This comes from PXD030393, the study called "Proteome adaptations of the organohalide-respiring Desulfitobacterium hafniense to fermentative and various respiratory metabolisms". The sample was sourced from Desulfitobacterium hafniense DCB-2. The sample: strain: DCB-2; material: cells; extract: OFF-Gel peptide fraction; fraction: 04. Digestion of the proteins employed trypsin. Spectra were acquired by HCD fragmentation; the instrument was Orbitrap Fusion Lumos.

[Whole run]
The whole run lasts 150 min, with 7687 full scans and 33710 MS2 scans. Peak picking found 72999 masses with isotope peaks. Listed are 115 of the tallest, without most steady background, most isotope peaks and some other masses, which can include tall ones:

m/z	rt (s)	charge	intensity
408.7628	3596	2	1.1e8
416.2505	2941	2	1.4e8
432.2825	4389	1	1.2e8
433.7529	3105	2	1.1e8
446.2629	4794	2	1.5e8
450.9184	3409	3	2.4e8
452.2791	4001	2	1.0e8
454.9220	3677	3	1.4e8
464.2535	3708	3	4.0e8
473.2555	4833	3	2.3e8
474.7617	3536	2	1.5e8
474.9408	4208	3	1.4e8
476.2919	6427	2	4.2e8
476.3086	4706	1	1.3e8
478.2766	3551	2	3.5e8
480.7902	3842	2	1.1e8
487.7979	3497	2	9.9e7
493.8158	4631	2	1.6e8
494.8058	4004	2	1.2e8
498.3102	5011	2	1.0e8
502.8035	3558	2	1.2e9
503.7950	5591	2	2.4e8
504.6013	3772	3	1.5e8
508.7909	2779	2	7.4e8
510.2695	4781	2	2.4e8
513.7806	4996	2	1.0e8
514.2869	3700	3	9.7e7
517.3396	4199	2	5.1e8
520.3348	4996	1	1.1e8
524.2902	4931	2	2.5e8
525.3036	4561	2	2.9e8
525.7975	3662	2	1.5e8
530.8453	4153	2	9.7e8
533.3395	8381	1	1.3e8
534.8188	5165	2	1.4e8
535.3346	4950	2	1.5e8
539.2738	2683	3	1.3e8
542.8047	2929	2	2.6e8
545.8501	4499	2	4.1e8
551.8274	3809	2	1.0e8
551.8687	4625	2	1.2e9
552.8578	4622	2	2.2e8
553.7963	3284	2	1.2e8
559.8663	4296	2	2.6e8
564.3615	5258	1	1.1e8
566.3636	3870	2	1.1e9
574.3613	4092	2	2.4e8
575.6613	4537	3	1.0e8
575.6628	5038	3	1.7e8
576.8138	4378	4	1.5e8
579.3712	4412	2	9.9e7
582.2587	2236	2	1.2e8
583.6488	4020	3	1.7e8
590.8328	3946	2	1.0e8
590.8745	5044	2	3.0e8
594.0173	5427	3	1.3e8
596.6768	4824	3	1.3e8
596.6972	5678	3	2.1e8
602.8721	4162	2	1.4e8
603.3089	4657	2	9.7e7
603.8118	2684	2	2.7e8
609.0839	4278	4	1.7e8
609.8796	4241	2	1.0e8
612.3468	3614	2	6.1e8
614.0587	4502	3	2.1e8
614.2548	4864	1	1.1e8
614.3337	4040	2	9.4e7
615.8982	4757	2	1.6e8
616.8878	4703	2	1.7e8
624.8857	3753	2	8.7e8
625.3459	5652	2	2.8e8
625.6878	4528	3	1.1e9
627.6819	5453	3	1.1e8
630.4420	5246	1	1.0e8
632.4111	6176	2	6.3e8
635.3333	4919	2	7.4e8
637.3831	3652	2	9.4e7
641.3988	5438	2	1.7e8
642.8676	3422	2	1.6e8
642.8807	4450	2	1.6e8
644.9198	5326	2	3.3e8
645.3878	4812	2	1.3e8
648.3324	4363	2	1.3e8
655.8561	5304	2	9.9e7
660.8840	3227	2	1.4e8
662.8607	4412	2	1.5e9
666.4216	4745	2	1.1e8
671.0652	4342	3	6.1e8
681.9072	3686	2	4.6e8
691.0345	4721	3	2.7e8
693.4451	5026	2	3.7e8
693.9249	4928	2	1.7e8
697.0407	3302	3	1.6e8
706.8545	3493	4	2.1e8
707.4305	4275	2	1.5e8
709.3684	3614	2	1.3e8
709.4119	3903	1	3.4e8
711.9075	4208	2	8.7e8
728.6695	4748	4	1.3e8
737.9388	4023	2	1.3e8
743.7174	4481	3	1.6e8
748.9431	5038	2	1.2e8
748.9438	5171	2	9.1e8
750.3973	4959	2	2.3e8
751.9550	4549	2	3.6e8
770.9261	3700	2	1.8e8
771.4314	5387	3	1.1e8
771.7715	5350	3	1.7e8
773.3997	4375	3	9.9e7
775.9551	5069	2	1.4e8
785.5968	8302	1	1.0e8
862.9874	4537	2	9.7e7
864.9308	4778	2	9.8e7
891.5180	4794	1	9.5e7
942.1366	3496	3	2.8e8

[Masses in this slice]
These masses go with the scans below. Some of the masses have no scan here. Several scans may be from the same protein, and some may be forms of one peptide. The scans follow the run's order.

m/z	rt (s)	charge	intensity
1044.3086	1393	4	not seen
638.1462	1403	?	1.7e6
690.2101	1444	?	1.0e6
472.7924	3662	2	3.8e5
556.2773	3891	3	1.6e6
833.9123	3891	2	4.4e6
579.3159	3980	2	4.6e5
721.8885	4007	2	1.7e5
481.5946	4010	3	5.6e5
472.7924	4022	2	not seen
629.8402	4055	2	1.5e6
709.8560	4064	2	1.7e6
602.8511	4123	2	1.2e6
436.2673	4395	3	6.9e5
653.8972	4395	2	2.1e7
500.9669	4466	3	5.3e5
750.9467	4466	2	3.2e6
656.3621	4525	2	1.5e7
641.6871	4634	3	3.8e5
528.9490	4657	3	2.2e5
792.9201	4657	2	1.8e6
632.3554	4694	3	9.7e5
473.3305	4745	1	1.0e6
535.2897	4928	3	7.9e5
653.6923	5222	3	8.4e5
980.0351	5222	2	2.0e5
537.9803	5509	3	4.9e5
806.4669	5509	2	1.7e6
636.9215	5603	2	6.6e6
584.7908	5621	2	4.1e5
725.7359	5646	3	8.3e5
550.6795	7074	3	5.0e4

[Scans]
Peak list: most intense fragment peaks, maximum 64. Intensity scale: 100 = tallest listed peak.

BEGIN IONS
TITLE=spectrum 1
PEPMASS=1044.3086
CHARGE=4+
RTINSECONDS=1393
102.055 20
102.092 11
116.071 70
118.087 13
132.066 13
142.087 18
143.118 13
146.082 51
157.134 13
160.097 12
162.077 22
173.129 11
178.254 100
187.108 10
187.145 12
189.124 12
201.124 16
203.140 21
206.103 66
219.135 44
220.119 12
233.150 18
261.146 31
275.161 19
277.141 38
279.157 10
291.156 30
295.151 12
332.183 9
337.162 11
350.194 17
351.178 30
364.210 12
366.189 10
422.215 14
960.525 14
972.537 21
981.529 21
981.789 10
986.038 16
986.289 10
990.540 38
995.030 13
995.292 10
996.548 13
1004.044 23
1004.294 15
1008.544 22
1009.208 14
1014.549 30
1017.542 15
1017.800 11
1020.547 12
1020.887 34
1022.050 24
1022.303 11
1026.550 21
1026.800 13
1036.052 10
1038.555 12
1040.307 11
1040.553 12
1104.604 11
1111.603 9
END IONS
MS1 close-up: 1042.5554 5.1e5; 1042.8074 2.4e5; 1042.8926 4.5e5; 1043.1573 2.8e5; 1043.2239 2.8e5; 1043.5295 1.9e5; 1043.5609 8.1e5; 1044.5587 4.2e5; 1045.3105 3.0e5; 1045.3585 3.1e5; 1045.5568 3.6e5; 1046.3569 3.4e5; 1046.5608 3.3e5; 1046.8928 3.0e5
Sequence: (+229.16)-YGVAAVEAALAGDFGMMVALQGQ(+0.98)DIVRVPMAEAVHK(+229.16)
Certainty: 0.20
Next best: (+229.16)-YGVAAVEAALAGDFGMMVALQ(+0.98)GQDIVRVPMAEAVHK(+229.16) (prob. 0.20); (+229.16)-SYHLEGIFEEANPSFLHFALIRLQVQGTWSGIER (prob. 0.15); (+229.16)-YGVAAVEAALAGDFGMMVALQGQDIVRVPMAEAVHK(+229.16) via the M+1 peak (prob. 0.05)
Protein: ATP-dependent 6-phosphofructokinase (pfkA, B8FUE2), if the peptide is right
Ion assignments (first sequence): 990.540 b8, 1014.549 y7, 972.537 b8-H2O, 102.055 imm E, 996.548 y7-H2O, 1038.555 y27^3+, 1111.603 y8

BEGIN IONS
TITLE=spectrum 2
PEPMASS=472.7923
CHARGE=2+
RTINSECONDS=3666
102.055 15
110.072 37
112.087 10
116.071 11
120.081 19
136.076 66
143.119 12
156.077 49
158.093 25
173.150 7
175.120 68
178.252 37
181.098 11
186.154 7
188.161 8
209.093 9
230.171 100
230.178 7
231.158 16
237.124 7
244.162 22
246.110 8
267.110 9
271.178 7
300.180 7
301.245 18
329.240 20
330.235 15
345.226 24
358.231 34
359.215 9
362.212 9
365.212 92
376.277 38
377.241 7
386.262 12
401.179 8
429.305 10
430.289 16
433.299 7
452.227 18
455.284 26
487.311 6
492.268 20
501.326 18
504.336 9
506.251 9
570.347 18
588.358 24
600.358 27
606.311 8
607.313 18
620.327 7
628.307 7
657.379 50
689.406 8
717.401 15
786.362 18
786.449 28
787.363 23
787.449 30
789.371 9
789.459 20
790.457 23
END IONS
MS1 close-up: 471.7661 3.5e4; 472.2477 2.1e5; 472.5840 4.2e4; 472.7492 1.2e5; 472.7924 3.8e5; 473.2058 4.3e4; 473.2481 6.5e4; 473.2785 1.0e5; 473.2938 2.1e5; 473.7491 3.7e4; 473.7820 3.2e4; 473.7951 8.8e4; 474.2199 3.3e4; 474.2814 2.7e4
Sequence: no reliable match

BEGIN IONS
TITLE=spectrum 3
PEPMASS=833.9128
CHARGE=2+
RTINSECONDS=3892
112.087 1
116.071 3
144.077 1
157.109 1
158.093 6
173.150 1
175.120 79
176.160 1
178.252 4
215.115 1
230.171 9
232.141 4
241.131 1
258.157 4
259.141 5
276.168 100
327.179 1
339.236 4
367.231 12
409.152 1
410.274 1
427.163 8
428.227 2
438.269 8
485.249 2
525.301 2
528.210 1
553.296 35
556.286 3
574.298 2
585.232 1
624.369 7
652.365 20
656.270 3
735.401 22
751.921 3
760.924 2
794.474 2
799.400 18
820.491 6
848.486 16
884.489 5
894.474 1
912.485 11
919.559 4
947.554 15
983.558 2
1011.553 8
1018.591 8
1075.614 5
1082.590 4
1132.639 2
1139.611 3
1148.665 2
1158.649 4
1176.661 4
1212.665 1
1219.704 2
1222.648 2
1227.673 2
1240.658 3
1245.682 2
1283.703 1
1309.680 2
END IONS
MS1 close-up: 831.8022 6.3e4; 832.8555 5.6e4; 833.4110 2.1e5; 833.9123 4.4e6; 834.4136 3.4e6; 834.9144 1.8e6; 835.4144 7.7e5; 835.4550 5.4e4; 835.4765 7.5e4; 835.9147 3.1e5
Sequence: (+229.16)-HADVM(+15.99)IVAGTC(+47.98)TR
Certainty: 0.90
Protein: NADH-quinone oxidoreductase subunit B (nuoB, B8FRK6)
Ion assignments: 276.168 y2, 175.120 y1, 553.296 b3, 735.401 b5-CH4SO, 652.365 b4, 799.400 b5, 848.486 b6-CH4SO, 947.554 b7-CH4SO, 367.231 b1, 912.485 b6, 230.171 tag ion, 1018.591 b8-CH4SO, 1011.553 b7, 438.269 b2, 427.163 y3, 624.369 a4, 158.093 y1-NH3, 884.489 a6, 1075.614 b9-CH4SO, 259.141 y2-NH3, 258.157 y2-H2O, 339.236 a1, 1082.590 b8, 1176.661 b10-CH4SO, 1139.611 b9, 656.270 y6, 1240.658 b10, 983.558 a7, 1222.648 b10-H2O, 525.301 a3, 157.109 y1-H2O, 409.152 y3-H2O, 1212.665 a10, 585.232 y5, 528.210 y4, 112.087 imm R-NH3, 894.474 b6-H2O, 410.274 a2

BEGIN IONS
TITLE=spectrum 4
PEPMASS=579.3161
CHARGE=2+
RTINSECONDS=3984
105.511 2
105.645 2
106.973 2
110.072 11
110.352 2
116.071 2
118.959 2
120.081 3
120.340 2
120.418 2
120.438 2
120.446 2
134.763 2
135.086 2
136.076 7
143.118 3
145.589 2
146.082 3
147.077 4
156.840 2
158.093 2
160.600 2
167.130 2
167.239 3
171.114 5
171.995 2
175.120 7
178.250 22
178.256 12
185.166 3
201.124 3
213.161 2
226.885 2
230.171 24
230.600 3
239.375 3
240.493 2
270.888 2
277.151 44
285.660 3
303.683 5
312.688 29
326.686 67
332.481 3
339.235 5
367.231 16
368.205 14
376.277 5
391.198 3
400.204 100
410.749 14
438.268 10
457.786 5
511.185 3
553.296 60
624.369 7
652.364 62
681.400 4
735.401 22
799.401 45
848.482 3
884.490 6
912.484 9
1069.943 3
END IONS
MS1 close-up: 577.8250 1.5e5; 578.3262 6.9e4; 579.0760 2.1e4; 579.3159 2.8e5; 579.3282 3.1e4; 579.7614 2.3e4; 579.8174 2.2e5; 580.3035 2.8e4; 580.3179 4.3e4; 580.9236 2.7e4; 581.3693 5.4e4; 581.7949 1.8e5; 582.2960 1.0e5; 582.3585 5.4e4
Relative to scan 3, this peptide measures about 509.19 Da lighter. Recurring here: that scan's b1, b2, b3, b4, b5 and b6. Moved by the same mass: that scan's y6 to 147.077 (y2 here).
Sequence: (+229.16)-HADVM(+15.99)IVAG
Certainty: 0.99
Protein: NADH-quinone oxidoreductase subunit B (nuoB, B8FRK6)
Ion assignments: 400.204 b5^2+, 326.686 b4^2+, 652.364 b4, 553.296 b3, 799.401 b5, 230.171 tag ion, 735.401 b5-CH4SO, 367.231 b1, 110.072 imm H, 438.268 b2, 912.484 b6, 624.369 a4, 884.490 a6, 171.114 internal VA, 339.235 a1, 147.077 y2, 185.166 internal IV-CO, 848.482 b6-CH4SO, 391.198 b5-H2O^2+, 143.118 internal VA-CO, 213.161 internal IV

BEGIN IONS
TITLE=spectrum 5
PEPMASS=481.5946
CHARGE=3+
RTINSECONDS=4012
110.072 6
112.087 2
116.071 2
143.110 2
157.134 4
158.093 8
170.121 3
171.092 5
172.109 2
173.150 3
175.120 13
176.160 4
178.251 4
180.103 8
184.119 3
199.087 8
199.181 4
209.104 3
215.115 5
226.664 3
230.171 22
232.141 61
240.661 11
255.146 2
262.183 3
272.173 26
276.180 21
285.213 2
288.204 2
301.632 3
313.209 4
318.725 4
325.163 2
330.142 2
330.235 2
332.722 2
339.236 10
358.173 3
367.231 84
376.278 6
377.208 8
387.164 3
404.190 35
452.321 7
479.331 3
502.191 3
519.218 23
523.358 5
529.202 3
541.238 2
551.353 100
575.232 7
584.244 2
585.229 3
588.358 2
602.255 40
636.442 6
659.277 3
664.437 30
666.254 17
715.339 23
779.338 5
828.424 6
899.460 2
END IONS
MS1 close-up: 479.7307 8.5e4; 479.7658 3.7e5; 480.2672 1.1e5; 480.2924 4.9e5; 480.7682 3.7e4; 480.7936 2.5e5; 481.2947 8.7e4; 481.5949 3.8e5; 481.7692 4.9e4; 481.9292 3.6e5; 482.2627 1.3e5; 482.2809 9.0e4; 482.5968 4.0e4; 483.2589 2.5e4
Sequence: (+229.16)-HIAIIM(+15.99)DGN(+0.98)GR
Certainty: 0.99
Protein: Isoprenyl transferase (Dhaf_3705, B8FRG1)
Ion assignments: 551.353 b3, 367.231 b1, 232.141 y2, 602.255 y6-CH4SO, 404.190 y4, 664.437 b4, 715.339 y7-CH4SO, 519.218 y5, 230.171 tag ion, 276.180 b3^2+, 666.254 y6, 175.120 y1, 240.661 b2^2+, 339.236 a1, 158.093 y1-NH3, 452.321 a2, 636.442 a4, 828.424 y8-CH4SO, 110.072 imm H, 215.115 y2-NH3, 779.338 y7, 523.358 a3, 184.119 b1^2+, 502.191 y5-NH3, 387.164 y4-NH3, 112.087 imm R-NH3, 899.460 y9-CH4SO, 330.142 y3-NH3, 332.722 b4^2+

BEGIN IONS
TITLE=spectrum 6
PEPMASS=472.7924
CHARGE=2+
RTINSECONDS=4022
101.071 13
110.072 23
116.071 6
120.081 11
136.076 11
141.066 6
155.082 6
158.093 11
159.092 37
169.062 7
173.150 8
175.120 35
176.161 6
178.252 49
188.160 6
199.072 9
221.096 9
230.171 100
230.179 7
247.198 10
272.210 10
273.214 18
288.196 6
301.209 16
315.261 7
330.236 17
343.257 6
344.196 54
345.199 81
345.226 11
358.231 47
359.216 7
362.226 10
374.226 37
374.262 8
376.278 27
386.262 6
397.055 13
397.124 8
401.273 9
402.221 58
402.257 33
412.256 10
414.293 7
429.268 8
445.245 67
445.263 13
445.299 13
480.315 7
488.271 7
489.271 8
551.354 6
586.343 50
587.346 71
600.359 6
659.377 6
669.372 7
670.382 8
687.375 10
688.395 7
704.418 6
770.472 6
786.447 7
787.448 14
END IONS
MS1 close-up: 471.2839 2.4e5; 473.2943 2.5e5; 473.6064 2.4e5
Sequence: unassigned

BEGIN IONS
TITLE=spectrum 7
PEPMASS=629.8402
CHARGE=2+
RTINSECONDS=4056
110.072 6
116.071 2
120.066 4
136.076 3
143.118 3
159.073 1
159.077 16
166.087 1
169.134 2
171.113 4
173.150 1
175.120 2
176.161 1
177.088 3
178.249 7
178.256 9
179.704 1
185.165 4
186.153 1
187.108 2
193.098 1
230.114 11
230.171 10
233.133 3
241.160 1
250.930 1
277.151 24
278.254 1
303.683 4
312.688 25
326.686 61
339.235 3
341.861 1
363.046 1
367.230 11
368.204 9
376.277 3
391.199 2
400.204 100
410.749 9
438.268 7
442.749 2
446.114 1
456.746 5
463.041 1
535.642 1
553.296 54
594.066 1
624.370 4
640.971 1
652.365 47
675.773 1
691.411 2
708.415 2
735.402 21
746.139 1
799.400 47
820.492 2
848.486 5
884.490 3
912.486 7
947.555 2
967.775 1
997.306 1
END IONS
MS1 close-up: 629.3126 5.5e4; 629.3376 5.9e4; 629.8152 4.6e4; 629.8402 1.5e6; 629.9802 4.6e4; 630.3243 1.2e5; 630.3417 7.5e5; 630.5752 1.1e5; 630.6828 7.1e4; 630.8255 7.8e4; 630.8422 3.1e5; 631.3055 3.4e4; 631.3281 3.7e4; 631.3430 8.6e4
Against scan 4, the neutral mass is about 101.05 Da heavier. Shared peaks include that scan's b1, b2, b3, b4, b5, b5^2+ and b6.
Sequence: (+229.16)-HADVM(+15.99)IVAGT
Certainty: 0.99
Protein: NADH-quinone oxidoreductase subunit B (nuoB, B8FRK6)
Ion assignments: 400.204 b5^2+, 553.296 b3, 652.365 b4, 799.400 b5, 735.402 b5-CH4SO, 159.077 y2-H2O, 230.114 y3-H2O, 367.230 b1, 230.171 tag ion, 912.486 b6, 438.268 b2, 110.072 imm H, 848.486 b6-CH4SO, 456.746 b6^2+, 624.370 a4, 120.066 y1, 171.113 internal VA, 177.088 y2, 884.490 a6, 143.118 internal VA-CO, 339.235 a1, 947.555 b7-CH4SO, 391.199 b5-H2O^2+

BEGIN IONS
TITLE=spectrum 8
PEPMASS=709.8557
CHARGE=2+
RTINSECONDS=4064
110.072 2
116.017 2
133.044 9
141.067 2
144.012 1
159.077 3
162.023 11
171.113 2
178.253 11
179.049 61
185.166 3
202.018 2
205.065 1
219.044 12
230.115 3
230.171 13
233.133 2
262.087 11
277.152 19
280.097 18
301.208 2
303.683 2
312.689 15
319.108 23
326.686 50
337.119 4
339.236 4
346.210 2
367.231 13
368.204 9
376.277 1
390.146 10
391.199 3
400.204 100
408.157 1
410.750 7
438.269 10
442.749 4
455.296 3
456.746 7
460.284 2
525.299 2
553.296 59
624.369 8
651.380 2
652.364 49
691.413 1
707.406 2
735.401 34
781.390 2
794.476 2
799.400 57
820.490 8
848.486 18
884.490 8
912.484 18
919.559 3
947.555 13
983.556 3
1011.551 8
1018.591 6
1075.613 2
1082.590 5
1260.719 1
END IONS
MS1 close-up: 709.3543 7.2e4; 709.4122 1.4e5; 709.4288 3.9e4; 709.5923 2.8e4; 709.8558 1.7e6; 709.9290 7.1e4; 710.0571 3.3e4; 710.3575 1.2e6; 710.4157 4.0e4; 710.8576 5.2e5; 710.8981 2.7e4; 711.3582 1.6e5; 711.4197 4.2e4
Against scan 7, the neutral mass is about 160.03 Da heavier. Shared peaks include that scan's b1, b2, b3, b4, b5, b5^2+, b6 and b6^2+. Shifted by that mass: that scan's y1 to 280.097 (y2 here), y2 to 337.119 (y3 here).
Sequence: (+229.16)-HADVM(+15.99)IVAGTC(+57.02)
Certainty: 0.99
Protein: NADH-quinone oxidoreductase subunit B (nuoB, B8FRK6)
Ion assignments: 400.204 b5^2+, 179.049 y1, 553.296 b3, 799.400 b5, 652.364 b4, 735.401 b5-CH4SO, 319.108 y3-H2O, 848.486 b6-CH4SO, 912.484 b6, 280.097 y2, 367.231 b1, 947.555 b7-CH4SO, 230.171 tag ion, 262.087 y2-H2O, 390.146 y4-H2O, 438.269 b2, 133.044 imm C(cam), 1011.551 b7, 624.369 a4, 884.490 a6, 456.746 b6^2+, 1018.591 b8-CH4SO, 1082.590 b8, 339.236 a1, 337.119 y3, 391.199 b5-H2O^2+, 159.077 internal GT, 983.556 a7, 230.115 internal AGT, 1075.613 b9-CH4SO, 141.067 internal GT-H2O, 781.390 b5-H2O, 525.299 a3, 110.072 imm H, 171.113 internal VA, 408.157 y4

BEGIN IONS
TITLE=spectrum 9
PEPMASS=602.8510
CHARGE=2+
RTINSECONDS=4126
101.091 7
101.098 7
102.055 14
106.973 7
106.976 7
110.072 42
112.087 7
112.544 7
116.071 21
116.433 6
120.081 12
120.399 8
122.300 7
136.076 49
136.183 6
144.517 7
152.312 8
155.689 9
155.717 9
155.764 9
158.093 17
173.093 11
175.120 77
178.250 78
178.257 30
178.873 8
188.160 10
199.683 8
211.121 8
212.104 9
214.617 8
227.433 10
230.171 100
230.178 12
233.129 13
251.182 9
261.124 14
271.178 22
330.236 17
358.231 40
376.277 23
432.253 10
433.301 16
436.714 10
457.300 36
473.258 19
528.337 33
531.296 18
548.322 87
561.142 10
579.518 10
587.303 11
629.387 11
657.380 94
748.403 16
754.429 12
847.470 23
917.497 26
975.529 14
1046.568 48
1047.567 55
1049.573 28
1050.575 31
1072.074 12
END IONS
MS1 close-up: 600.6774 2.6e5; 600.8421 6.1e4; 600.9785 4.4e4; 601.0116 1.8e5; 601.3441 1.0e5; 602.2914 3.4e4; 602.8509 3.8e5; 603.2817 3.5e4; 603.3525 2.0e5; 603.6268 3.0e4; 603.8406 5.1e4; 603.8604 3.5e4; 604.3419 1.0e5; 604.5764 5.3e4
Sequence: (+229.16)-QVAEPYIR
Certainty: 0.99
Protein: Uridylate kinase (pyrH, Q24UF9)
Ion assignments: 230.171 tag ion, 657.380 b4, 548.322 y4, 175.120 y1, 136.076 imm Y, 358.231 b1, 457.300 b2, 528.337 b3, 917.497 b6, 847.470 y7, 271.178 y2-NH3, 531.296 y4-NH3, 330.236 a1, 158.093 y1-NH3, 748.403 y6, 261.124 internal PY, 102.055 imm E, 233.129 internal PY-CO, 754.429 b5, 629.387 a4, 112.087 imm R-NH3

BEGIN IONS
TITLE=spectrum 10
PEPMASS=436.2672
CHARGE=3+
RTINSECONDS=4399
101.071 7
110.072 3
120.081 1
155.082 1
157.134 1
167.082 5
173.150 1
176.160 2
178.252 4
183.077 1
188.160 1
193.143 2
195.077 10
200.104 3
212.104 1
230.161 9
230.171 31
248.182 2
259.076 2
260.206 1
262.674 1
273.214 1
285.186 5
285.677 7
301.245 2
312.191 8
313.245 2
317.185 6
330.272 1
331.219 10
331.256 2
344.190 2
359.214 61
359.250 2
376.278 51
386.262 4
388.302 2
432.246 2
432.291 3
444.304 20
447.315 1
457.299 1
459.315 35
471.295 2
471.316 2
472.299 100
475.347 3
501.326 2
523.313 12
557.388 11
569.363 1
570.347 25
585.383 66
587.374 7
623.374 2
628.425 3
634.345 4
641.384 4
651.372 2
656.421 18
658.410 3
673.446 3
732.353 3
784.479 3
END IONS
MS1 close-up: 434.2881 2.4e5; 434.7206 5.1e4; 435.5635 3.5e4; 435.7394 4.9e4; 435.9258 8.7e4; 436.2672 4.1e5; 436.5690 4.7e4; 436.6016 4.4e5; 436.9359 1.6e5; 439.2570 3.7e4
Sequence: (+229.16)-ELLAQM(+15.99)K(+229.16)
Certainty: 0.99
Protein: Prokaryotic membrane lipoprotein lipid attachment site profile (Dhaf_4456, B8FVQ8)
Ion assignments: 472.299 b2, 585.383 b3, 359.214 b1, 376.278 y1, 459.315 y2-CH4SO, 230.171 tag ion, 444.304 a2, 656.421 b4, 523.313 y2, 557.388 a3, 331.219 a1, 587.374 y3-CH4SO, 101.071 imm Q, 634.345 y3-NH3, 200.104 internal AQ, 628.425 a4, 784.479 b5, 658.410 y4-CH4SO, 651.372 y3, 359.250 y1-NH3

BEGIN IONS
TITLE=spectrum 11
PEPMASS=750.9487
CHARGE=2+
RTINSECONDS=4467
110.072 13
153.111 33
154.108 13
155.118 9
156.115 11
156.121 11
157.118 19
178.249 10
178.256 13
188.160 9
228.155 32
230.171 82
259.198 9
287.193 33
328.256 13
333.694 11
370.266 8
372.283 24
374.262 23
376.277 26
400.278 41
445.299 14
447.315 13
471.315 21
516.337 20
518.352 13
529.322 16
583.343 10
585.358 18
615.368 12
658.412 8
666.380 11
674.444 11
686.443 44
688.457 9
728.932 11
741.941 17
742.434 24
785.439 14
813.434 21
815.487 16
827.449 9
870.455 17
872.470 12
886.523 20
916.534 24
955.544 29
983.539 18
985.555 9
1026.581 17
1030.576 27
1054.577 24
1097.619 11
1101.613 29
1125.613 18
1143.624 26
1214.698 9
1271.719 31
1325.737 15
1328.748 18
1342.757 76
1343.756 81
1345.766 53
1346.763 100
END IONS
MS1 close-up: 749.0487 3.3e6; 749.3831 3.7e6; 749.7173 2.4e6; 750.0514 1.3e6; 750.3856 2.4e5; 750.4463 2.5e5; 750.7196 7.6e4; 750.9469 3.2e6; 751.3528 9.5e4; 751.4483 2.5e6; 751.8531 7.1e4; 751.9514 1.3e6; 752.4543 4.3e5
Sequence: (+229.16)-SLGQPDALNK(+229.16)
Certainty: 0.90
Protein: UDP-N-acetylglucosamine--N-acetylmuramyl-(pentapeptide) pyrophosphoryl-undecaprenol N-acetylglucosamine transferase (murG, B8FT56)
Ion assignments: 230.171 tag ion, 376.277 y1, 1054.577 y8-NH3, 742.434 prec-NH3^2+, 886.523 y6, 1125.613 b9, 741.941 prec-H2O^2+, 615.368 b4, 674.444 y4, 1097.619 a9, 827.449 b6

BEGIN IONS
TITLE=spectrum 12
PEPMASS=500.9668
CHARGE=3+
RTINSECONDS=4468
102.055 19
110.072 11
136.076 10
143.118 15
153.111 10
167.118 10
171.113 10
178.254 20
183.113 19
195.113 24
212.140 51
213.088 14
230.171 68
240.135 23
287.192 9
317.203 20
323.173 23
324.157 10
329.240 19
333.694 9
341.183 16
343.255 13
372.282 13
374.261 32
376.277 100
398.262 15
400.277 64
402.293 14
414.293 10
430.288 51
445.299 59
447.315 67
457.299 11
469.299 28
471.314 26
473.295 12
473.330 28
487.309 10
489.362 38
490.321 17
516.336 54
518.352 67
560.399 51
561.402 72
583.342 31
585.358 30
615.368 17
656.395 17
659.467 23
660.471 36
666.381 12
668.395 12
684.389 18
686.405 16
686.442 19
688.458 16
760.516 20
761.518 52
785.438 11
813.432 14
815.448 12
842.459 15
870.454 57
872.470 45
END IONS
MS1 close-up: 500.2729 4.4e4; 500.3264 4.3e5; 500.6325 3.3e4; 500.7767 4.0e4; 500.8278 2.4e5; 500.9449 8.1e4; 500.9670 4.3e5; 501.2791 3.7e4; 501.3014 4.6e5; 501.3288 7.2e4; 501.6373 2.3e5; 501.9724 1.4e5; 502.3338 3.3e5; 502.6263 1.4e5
Sequence: (+229.16)-SLGQPDALNK(+229.16)
Certainty: 0.99
Protein: UDP-N-acetylglucosamine--N-acetylmuramyl-(pentapeptide) pyrophosphoryl-undecaprenol N-acetylglucosamine transferase (murG, B8FT56)
Ion assignments: 376.277 y1, 230.171 tag ion, 430.288 b2, 469.299 b3-H2O, 317.203 b1, 490.321 y2, 615.368 b4, 402.293 a2, 473.295 y2-NH3, 487.309 b3

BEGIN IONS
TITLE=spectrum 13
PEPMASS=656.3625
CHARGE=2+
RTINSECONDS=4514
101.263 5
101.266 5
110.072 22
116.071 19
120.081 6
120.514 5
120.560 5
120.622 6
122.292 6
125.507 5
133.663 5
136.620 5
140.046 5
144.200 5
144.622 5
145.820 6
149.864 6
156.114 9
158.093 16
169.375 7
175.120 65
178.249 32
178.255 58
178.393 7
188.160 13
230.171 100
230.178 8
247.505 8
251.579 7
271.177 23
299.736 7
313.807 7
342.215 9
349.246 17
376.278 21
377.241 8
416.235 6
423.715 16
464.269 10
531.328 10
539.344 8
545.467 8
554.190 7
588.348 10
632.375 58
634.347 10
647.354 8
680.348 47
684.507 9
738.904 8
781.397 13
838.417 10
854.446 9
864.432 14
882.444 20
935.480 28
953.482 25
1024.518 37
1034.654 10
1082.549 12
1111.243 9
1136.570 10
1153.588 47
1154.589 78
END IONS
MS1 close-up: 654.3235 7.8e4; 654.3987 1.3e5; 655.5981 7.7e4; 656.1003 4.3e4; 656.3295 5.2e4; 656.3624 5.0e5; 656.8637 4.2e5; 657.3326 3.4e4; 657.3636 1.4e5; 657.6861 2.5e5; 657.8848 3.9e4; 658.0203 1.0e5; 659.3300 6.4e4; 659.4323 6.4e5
Sequence: (+229.16)-FSTDTTAALR
Certainty: 0.99
Protein: Uridylate kinase (pyrH, Q24UF9)
Ion assignments: 230.171 tag ion, 175.120 y1, 632.375 y6, 680.348 b4, 1024.518 b8, 935.480 y9, 953.482 b7, 271.177 y2-NH3, 882.444 b6, 349.246 a1, 158.093 y1-NH3, 864.432 b6-H2O, 781.397 b5, 464.269 b2, 531.328 y5, 342.215 y3-NH3, 854.446 a6, 377.241 b1, 647.354 prec-H2O^2+, 120.081 imm F

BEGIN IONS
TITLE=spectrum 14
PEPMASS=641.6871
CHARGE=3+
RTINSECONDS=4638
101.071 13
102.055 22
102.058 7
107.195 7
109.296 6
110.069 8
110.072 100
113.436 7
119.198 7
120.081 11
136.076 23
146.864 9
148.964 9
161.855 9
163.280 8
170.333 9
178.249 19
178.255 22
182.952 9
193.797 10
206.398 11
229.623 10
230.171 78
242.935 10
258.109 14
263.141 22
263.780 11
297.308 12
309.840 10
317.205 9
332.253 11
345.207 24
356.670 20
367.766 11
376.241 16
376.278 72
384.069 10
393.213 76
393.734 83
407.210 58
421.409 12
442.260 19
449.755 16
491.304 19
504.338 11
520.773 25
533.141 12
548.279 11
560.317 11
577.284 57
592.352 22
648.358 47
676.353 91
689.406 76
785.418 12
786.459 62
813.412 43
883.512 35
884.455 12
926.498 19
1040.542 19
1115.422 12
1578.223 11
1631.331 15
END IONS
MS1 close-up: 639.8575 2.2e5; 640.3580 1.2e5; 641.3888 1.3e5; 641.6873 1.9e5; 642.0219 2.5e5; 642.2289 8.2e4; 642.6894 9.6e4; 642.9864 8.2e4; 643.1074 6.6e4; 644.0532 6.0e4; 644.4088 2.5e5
Sequence: (+229.16)-EW(+31.99)VHLNPPPTDK(+229.16)
Certainty: 0.90
Protein: GTPase Der (der, B8G2P9)
Ion assignments: 110.072 imm H, 676.353 b3, 393.734 y5^2+, 230.171 tag ion, 393.213 internal PPPT, 689.406 y4, 376.278 y1, 786.459 y5, 407.210 b4^2+, 577.284 b2, 648.358 a3, 813.412 b4, 883.512 y6, 520.773 b6^2+, 345.207 y4^2+, 592.352 y3, 102.055 imm E, 442.260 y6^2+, 1040.542 b6, 926.498 b5, 491.304 y2, 785.418 a4

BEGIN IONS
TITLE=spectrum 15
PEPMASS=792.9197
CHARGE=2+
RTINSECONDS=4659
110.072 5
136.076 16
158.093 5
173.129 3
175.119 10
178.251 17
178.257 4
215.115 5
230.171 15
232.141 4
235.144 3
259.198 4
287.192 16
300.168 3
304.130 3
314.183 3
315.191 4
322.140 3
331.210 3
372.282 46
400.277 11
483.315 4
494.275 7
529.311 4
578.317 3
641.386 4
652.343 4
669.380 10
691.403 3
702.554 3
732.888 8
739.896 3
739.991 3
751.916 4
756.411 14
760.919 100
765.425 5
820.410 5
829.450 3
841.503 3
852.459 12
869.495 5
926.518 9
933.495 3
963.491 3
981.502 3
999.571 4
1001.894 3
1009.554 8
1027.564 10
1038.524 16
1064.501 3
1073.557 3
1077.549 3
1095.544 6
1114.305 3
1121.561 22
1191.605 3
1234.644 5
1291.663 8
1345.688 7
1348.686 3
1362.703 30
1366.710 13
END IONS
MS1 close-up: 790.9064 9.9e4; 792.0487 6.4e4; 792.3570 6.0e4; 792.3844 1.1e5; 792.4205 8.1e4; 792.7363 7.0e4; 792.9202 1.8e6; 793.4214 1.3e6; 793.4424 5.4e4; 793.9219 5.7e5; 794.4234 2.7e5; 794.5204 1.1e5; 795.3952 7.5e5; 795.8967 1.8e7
Sequence: (+229.16)-GIM(+15.99)GESIGTYVGR
Certainty: 0.99
Protein: Uridylate kinase (pyrH, Q24UF9)
Ion assignments: 760.919 prec-CH4SO^2+, 372.282 a2, 1121.561 y11-CH4SO, 1038.524 y10, 287.192 b1, 136.076 imm Y, 230.171 tag ion, 756.411 b6-CH4SO, 852.459 y8, 400.277 b2, 1027.564 b9-CH4SO, 175.119 y1, 669.380 b5-CH4SO, 926.518 b8-CH4SO, 494.275 y4, 869.495 b7-CH4SO, 215.115 y2-NH3, 765.425 y7, 158.093 y1-NH3, 820.410 b6, 1234.644 y12-CH4SO, 652.343 y6, 483.315 b3-CH4SO, 232.141 y2, 259.198 a1, 314.183 y3-NH3, 1073.557 b9-H2O, 981.502 y9, 331.210 y3, 963.491 y9-H2O, 933.495 b7, 304.130 internal GTY-H2O, 322.140 internal GTY

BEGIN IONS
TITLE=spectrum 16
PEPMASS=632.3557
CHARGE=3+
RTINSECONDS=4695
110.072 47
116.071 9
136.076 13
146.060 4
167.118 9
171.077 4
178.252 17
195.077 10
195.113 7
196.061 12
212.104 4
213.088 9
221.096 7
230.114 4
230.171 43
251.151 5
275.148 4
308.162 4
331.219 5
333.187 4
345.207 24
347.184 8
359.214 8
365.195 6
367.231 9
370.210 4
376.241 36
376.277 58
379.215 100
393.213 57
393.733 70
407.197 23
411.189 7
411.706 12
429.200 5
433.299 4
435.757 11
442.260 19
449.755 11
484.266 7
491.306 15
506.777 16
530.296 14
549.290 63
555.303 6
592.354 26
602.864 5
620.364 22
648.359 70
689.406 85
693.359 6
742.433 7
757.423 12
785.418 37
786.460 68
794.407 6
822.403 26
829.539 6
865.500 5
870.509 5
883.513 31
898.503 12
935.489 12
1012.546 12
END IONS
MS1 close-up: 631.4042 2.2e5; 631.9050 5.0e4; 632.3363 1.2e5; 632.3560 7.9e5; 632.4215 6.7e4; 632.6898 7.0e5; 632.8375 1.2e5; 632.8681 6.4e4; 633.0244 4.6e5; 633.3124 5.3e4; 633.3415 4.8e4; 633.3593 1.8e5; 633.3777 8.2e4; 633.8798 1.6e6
Relative to scan 14, this peptide measures about 27.99 Da lighter. Shared peaks include that scan's y2, y3, y4, y4^2+, y5, y5^2+, y6 and y6^2+. Shifted by that mass, divided by the ion's charge: that scan's b2 to 549.290, b3 to 648.359, b4 to 785.418, b4^2+ to 393.213, b5 to 898.503.
Sequence: (+229.16)-EW(+3.99)VHLNPPPTDK(+229.16)
Certainty: 0.90
Protein: GTPase Der (der, B8G2P9)
Ion assignments: 689.406 y4, 648.359 b3, 393.733 y5^2+, 786.460 y5, 549.290 b2, 376.277 y1, 393.213 b4^2+, 110.072 imm H, 230.171 tag ion, 785.418 b4, 883.513 y6, 592.354 y3, 345.207 y4^2+, 620.364 a3, 442.260 y6^2+, 506.777 b6^2+, 491.306 y2, 757.423 a4, 898.503 b5, 1012.546 b6, 449.755 b5^2+, 167.118 internal PP-CO, 359.214 b1, 411.189 internal PPTD, 195.113 internal PP, 555.303 b7^2+, 365.195 internal HLN, 251.151 internal HL, 870.509 a5, 331.219 a1, 865.500 y6-H2O, 212.104 internal NP

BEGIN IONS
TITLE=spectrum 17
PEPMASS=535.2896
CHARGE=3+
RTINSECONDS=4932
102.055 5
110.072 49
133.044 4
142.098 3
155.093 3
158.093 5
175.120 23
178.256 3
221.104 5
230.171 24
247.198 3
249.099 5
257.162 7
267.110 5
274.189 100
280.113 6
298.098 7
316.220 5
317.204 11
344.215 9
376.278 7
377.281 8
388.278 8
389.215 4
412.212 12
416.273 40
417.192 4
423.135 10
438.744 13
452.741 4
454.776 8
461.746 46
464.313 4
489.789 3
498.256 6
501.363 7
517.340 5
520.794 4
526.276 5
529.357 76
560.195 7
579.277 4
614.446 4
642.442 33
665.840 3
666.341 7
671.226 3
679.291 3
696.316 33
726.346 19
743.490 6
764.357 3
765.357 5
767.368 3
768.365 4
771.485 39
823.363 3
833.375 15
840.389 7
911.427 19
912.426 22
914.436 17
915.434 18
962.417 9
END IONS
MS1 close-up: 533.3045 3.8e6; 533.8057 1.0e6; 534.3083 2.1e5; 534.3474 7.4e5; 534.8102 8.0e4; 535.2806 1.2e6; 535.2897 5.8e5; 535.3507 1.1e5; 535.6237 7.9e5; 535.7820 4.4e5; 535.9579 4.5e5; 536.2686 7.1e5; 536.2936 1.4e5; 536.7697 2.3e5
Sequence: (+229.16)-SVLIEHC(+57.02)FDVR
Certainty: 0.99
Protein: CRISPR-associated protein, CT1132 family (Dhaf_3938, B8FSG4)
Ion assignments: 274.189 y2, 529.357 b3, 110.072 imm H, 416.273 b2, 771.485 b5, 696.316 y5, 642.442 b4, 230.171 tag ion, 175.120 y1, 833.375 y6, 317.204 b1, 423.135 internal C(+57.02)FD, 962.417 y7, 388.278 a2, 454.776 b6^2+, 501.363 a3, 257.162 y2-NH3, 560.195 internal HC(+57.02)FD, 298.098 internal HC(+57.02), 743.490 a5, 158.093 y1-NH3, 267.110 internal EH, 102.055 imm E, 249.099 internal EH-H2O, 417.192 y6^2+, 133.044 imm C(cam), 614.446 a4, 389.215 y3, 665.840 b9^2+, 679.291 y5-NH3

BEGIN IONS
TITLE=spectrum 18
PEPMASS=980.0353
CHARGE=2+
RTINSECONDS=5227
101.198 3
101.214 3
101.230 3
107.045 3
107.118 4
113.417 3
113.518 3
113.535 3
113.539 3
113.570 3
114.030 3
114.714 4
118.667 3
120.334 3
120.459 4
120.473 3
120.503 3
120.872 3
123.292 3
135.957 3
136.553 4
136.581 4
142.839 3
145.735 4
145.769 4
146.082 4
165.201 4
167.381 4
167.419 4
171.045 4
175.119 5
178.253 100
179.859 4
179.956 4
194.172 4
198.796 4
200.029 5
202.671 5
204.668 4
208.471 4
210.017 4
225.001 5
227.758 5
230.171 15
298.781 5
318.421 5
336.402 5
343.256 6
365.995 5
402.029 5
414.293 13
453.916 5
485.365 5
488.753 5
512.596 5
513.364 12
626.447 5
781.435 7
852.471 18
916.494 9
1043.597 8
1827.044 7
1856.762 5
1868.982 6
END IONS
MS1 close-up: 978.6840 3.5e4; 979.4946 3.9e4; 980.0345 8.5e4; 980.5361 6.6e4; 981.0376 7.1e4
Sequence: (+229.16)-IAVLTSGGDAPGM(+15.99)NAAIR
Certainty: 0.90
Protein: ATP-dependent 6-phosphofructokinase (pfkA, B8FYU5)
Ion assignments: 852.471 y9-CH4SO, 230.171 tag ion, 414.293 b2, 513.364 b3, 1043.597 b9, 781.435 y8-CH4SO, 343.256 b1, 485.365 a3, 626.447 b4, 175.119 y1

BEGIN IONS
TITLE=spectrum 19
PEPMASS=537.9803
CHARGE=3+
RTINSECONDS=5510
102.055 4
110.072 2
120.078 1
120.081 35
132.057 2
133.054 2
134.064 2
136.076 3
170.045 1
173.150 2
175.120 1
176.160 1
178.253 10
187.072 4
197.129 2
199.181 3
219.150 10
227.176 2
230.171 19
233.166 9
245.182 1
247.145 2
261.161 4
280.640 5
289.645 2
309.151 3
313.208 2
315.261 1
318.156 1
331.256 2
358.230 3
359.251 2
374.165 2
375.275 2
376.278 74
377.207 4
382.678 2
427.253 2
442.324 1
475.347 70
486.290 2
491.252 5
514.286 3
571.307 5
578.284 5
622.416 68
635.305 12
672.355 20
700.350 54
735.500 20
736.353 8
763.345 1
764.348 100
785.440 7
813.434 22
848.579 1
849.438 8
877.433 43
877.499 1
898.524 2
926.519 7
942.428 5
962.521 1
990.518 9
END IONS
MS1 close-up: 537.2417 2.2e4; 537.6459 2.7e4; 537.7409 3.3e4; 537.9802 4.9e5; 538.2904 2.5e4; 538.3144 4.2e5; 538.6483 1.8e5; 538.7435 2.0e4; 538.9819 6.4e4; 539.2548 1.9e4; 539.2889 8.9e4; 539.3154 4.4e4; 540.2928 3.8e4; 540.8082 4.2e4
Sequence: (+229.16)-M(+15.99)NSGEILFVK(+229.16)
Certainty: 0.99
Protein: CRISPR-associated protein, CT1132 family (Dhaf_3938, B8FSG4)
Ion assignments: 764.348 b5, 376.278 y1, 475.347 y2, 622.416 y3, 700.350 b5-CH4SO, 877.433 b6, 120.081 imm F, 813.434 b6-CH4SO, 735.500 y4, 230.171 tag ion, 635.305 b4, 219.150 internal FV-CO, 990.518 b7, 233.166 internal LF-CO, 736.353 a5, 849.438 a6, 926.519 b7-CH4SO, 578.284 b3, 491.252 b2, 571.307 b4-CH4SO, 187.072 internal GE, 261.161 internal LF, 102.055 imm E, 377.207 b1, 199.181 internal IL-CO, 514.286 b3-CH4SO, 359.251 y1-NH3, 427.253 b2-CH4SO, 227.176 internal IL, 247.145 internal FV, 848.579 y5, 962.521 a7

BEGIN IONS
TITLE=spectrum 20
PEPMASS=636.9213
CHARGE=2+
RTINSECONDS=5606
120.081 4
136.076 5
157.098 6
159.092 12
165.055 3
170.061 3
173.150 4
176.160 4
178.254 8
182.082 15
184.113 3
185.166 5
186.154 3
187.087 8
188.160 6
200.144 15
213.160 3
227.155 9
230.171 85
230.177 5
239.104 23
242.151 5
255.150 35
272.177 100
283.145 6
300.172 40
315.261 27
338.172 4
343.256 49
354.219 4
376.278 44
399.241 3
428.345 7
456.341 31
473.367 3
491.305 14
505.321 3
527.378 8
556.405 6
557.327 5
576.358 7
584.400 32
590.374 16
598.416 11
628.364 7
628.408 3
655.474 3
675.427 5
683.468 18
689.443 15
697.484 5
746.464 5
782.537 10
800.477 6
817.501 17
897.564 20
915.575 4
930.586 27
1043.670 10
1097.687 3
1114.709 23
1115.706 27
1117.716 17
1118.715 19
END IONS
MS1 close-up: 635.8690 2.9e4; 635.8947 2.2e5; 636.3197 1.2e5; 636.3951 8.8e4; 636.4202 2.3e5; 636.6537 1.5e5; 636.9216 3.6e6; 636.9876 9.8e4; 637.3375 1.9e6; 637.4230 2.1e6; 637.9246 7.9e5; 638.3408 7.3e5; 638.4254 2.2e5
Sequence: (+229.16)-LLQVVDK(+229.16)
Certainty: 0.85
Ion assignments: 230.171 tag ion, 343.256 b1, 376.278 y1, 584.400 b3, 456.341 b2, 315.261 a1, 930.586 y6, 897.564 b6, 683.468 b4, 817.501 y5, 590.374 y3, 689.443 y4, 491.305 y2, 782.537 b5, 428.345 a2, 556.405 a3, 800.477 y5-NH3, 628.408 prec-NH3^2+, 655.474 a4

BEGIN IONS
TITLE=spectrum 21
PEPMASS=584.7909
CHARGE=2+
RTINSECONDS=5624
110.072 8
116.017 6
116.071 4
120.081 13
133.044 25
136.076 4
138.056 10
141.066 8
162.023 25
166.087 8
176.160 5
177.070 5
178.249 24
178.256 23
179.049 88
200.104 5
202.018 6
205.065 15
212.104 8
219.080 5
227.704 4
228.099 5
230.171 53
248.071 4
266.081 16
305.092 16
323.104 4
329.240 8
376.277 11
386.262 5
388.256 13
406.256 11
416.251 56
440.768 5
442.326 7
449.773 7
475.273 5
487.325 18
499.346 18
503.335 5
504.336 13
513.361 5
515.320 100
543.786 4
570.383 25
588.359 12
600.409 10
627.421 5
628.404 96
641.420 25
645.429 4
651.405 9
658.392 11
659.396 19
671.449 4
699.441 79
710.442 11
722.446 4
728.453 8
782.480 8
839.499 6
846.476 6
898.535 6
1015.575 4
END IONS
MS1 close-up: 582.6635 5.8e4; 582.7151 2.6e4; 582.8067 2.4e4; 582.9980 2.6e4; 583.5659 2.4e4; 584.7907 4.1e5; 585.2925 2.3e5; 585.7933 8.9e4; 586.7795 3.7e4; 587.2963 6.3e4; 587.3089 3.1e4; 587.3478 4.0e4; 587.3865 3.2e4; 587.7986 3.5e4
Sequence: (+229.16)-WVIAM(+15.99)GSC(+57.02)
Certainty: 0.99
Protein: NADH-quinone oxidoreductase subunit B (nuoB, B8FRK6)
Ion assignments: 515.320 b2, 628.404 b3, 179.049 y1, 699.441 b4, 416.251 b1, 230.171 tag ion, 133.044 imm C(cam), 487.325 a2, 266.081 y2, 305.092 y3-H2O, 205.065 internal M(+15.99)G, 388.256 a1, 600.409 a3, 782.480 b5-CH4SO, 839.499 b6-CH4SO, 846.476 b5, 219.080 internal AM(+15.99), 177.070 internal M(+15.99)G-CO, 248.071 y2-H2O, 323.104 y3, 671.449 a4

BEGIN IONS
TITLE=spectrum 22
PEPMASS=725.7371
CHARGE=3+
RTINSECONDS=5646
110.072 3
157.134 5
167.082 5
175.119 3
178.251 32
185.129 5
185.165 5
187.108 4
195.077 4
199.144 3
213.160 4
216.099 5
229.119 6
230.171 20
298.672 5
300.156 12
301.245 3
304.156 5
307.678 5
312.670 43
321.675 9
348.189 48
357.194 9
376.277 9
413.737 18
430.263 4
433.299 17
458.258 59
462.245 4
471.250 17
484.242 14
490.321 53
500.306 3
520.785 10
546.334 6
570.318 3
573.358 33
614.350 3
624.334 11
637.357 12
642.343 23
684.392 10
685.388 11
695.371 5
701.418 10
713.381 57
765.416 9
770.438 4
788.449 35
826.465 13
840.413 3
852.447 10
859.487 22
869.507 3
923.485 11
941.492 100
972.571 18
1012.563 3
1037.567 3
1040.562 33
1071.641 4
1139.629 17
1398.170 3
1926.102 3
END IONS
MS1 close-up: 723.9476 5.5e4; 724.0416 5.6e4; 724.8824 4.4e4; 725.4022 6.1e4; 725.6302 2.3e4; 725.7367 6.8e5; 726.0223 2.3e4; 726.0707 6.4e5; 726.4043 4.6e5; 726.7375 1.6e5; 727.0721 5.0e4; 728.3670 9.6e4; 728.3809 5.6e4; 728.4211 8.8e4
Sequence: (+229.16)-GGNPSALDVVLASQM(+15.99)GGK(+229.16)
Certainty: 0.99
Protein: ATP-dependent 6-phosphofructokinase (pfkA, B8FYU5)
Ion assignments: 941.492 b8, 458.258 b3, 713.381 b6, 490.321 y3, 788.449 y6-CH4SO, 1040.562 b9, 573.358 y4-CH4SO, 642.343 b5, 859.487 y7-CH4SO, 230.171 tag ion, 972.571 y8-CH4SO, 433.299 y2, 1139.629 b10, 484.242 internal PSALD, 826.465 b7, 300.156 internal ALD, 637.357 y4, 923.485 y7, 624.334 b5-H2O, 685.388 a6, 852.447 y6, 701.418 y5-CH4SO, 376.277 y1, 765.416 y5, 229.119 internal LD, 216.099 internal SQ, 185.165 internal VL-CO, 695.371 b6-H2O, 157.134 internal AL-CO, 185.129 internal AL, 1071.641 y9-CH4SO, 213.160 internal VL, 430.263 a3, 462.245 y7^2+, 199.144 internal VV, 1012.563 a9, 614.350 a5

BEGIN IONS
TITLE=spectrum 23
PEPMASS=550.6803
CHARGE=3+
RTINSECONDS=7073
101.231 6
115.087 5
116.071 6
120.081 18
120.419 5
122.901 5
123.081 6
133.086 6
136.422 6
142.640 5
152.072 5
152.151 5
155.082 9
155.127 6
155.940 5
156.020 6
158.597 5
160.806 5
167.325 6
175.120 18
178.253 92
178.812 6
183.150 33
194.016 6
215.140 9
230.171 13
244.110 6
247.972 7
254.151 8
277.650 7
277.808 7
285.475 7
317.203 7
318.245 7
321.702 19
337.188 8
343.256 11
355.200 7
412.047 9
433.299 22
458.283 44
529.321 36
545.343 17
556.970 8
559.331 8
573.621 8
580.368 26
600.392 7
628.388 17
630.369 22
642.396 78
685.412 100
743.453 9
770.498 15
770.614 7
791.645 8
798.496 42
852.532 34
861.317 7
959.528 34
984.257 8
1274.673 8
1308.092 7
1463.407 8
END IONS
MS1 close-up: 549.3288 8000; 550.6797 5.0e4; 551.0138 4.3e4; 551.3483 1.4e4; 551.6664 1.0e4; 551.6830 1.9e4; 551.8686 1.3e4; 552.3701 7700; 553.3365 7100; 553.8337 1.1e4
Sequence: (+229.16)-LDAVGLPLPGVTLR
Certainty: 0.99
Protein: 2-succinylbenzoate--CoA ligase (menE, B8FTZ1)
Ion assignments: 685.412 b5, 642.396 y6, 458.283 b2, 798.496 b6, 529.321 b3, 852.532 y8, 321.702 y6^2+, 175.120 y1, 628.388 b4, 545.343 y5, 770.498 a6, 230.171 tag ion, 343.256 b1, 215.140 internal TL, 155.082 internal PG, 254.151 internal PGV, 600.392 a4, 355.200 internal PGVT

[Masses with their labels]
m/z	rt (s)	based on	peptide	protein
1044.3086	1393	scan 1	(+229.16)-YGVAAVEAALAGDFGMMVALQGQ(+0.98)DIVRVPMAEAVHK(+229.16) (only a guess)	pfkA, if the peptide is right
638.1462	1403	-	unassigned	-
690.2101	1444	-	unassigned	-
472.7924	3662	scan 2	unassigned	-
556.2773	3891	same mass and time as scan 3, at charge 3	(+229.16)-HADVM(+15.99)IVAGTC(+47.98)TR	nuoB
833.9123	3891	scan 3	(+229.16)-HADVM(+15.99)IVAGTC(+47.98)TR	nuoB
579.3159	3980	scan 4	(+229.16)-HADVM(+15.99)IVAG	nuoB
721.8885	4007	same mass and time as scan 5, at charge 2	(+229.16)-HIAIIM(+15.99)DGN(+0.98)GR	Isoprenyl transferase (B8FRG1)
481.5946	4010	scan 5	(+229.16)-HIAIIM(+15.99)DGN(+0.98)GR	Isoprenyl transferase (B8FRG1)
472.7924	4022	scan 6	unassigned	-
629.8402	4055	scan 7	(+229.16)-HADVM(+15.99)IVAGT	nuoB
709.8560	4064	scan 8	(+229.16)-HADVM(+15.99)IVAGTC(+57.02)	nuoB
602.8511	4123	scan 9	(+229.16)-QVAEPYIR	pyrH
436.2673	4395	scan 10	(+229.16)-ELLAQM(+15.99)K(+229.16)	Prokaryotic membrane lipoprotein lipid attachment site profile (B8FVQ8)
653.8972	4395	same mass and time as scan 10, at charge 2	(+229.16)-ELLAQM(+15.99)K(+229.16)	Prokaryotic membrane lipoprotein lipid attachment site profile (B8FVQ8)
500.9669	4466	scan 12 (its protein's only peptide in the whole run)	(+229.16)-SLGQPDALNK(+229.16)	murG (rests on one peptide)
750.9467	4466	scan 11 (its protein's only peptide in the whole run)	(+229.16)-SLGQPDALNK(+229.16)	murG (rests on one peptide)
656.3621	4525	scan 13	(+229.16)-FSTDTTAALR	pyrH
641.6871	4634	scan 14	(+229.16)-EW(+31.99)VHLNPPPTDK(+229.16)	der
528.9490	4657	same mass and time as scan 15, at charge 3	(+229.16)-GIM(+15.99)GESIGTYVGR	pyrH
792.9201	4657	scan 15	(+229.16)-GIM(+15.99)GESIGTYVGR	pyrH
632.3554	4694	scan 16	(+229.16)-EW(+3.99)VHLNPPPTDK(+229.16)	der
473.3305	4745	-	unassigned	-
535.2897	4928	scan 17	(+229.16)-SVLIEHC(+57.02)FDVR	CRISPR-associated protein, CT1132 family (B8FSG4)
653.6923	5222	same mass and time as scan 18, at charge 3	(+229.16)-IAVLTSGGDAPGM(+15.99)NAAIR	pfkA
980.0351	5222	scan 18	(+229.16)-IAVLTSGGDAPGM(+15.99)NAAIR	pfkA
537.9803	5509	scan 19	(+229.16)-M(+15.99)NSGEILFVK(+229.16)	CRISPR-associated protein, CT1132 family (B8FSG4)
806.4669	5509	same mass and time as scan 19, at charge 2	(+229.16)-M(+15.99)NSGEILFVK(+229.16)	CRISPR-associated protein, CT1132 family (B8FSG4)
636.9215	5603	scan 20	(+229.16)-LLQVVDK(+229.16)	-
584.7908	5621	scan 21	(+229.16)-WVIAM(+15.99)GSC(+57.02)	nuoB
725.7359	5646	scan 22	(+229.16)-GGNPSALDVVLASQM(+15.99)GGK(+229.16)	pfkA
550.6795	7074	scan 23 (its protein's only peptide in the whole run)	(+229.16)-LDAVGLPLPGVTLR	menE (rests on one peptide)

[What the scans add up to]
- Scans 3, 4, 7, 8 and 21: 5 peptides of NADH-quinone oxidoreductase subunit B (nuoB, B8FRK6). These scans cover residues 75-87 and 105-112 of its 173 residues.
- Scans 9, 13 and 15: 3 peptides of Uridylate kinase (pyrH, Q24UF9). These scans cover residues 109-116, 140-149 and 226-238 of its 240 residues.
- Scans 17 and 19: 2 peptides of CRISPR-associated protein, CT1132 family (Dhaf_3938, B8FSG4). These scans cover residues 1-10 and 106-116 of its 316 residues.
- Scans 18 and 22: 2 peptides of ATP-dependent 6-phosphofructokinase (pfkA, B8FYU5). These scans cover residues 8-25 and 257-274 of its 323 residues.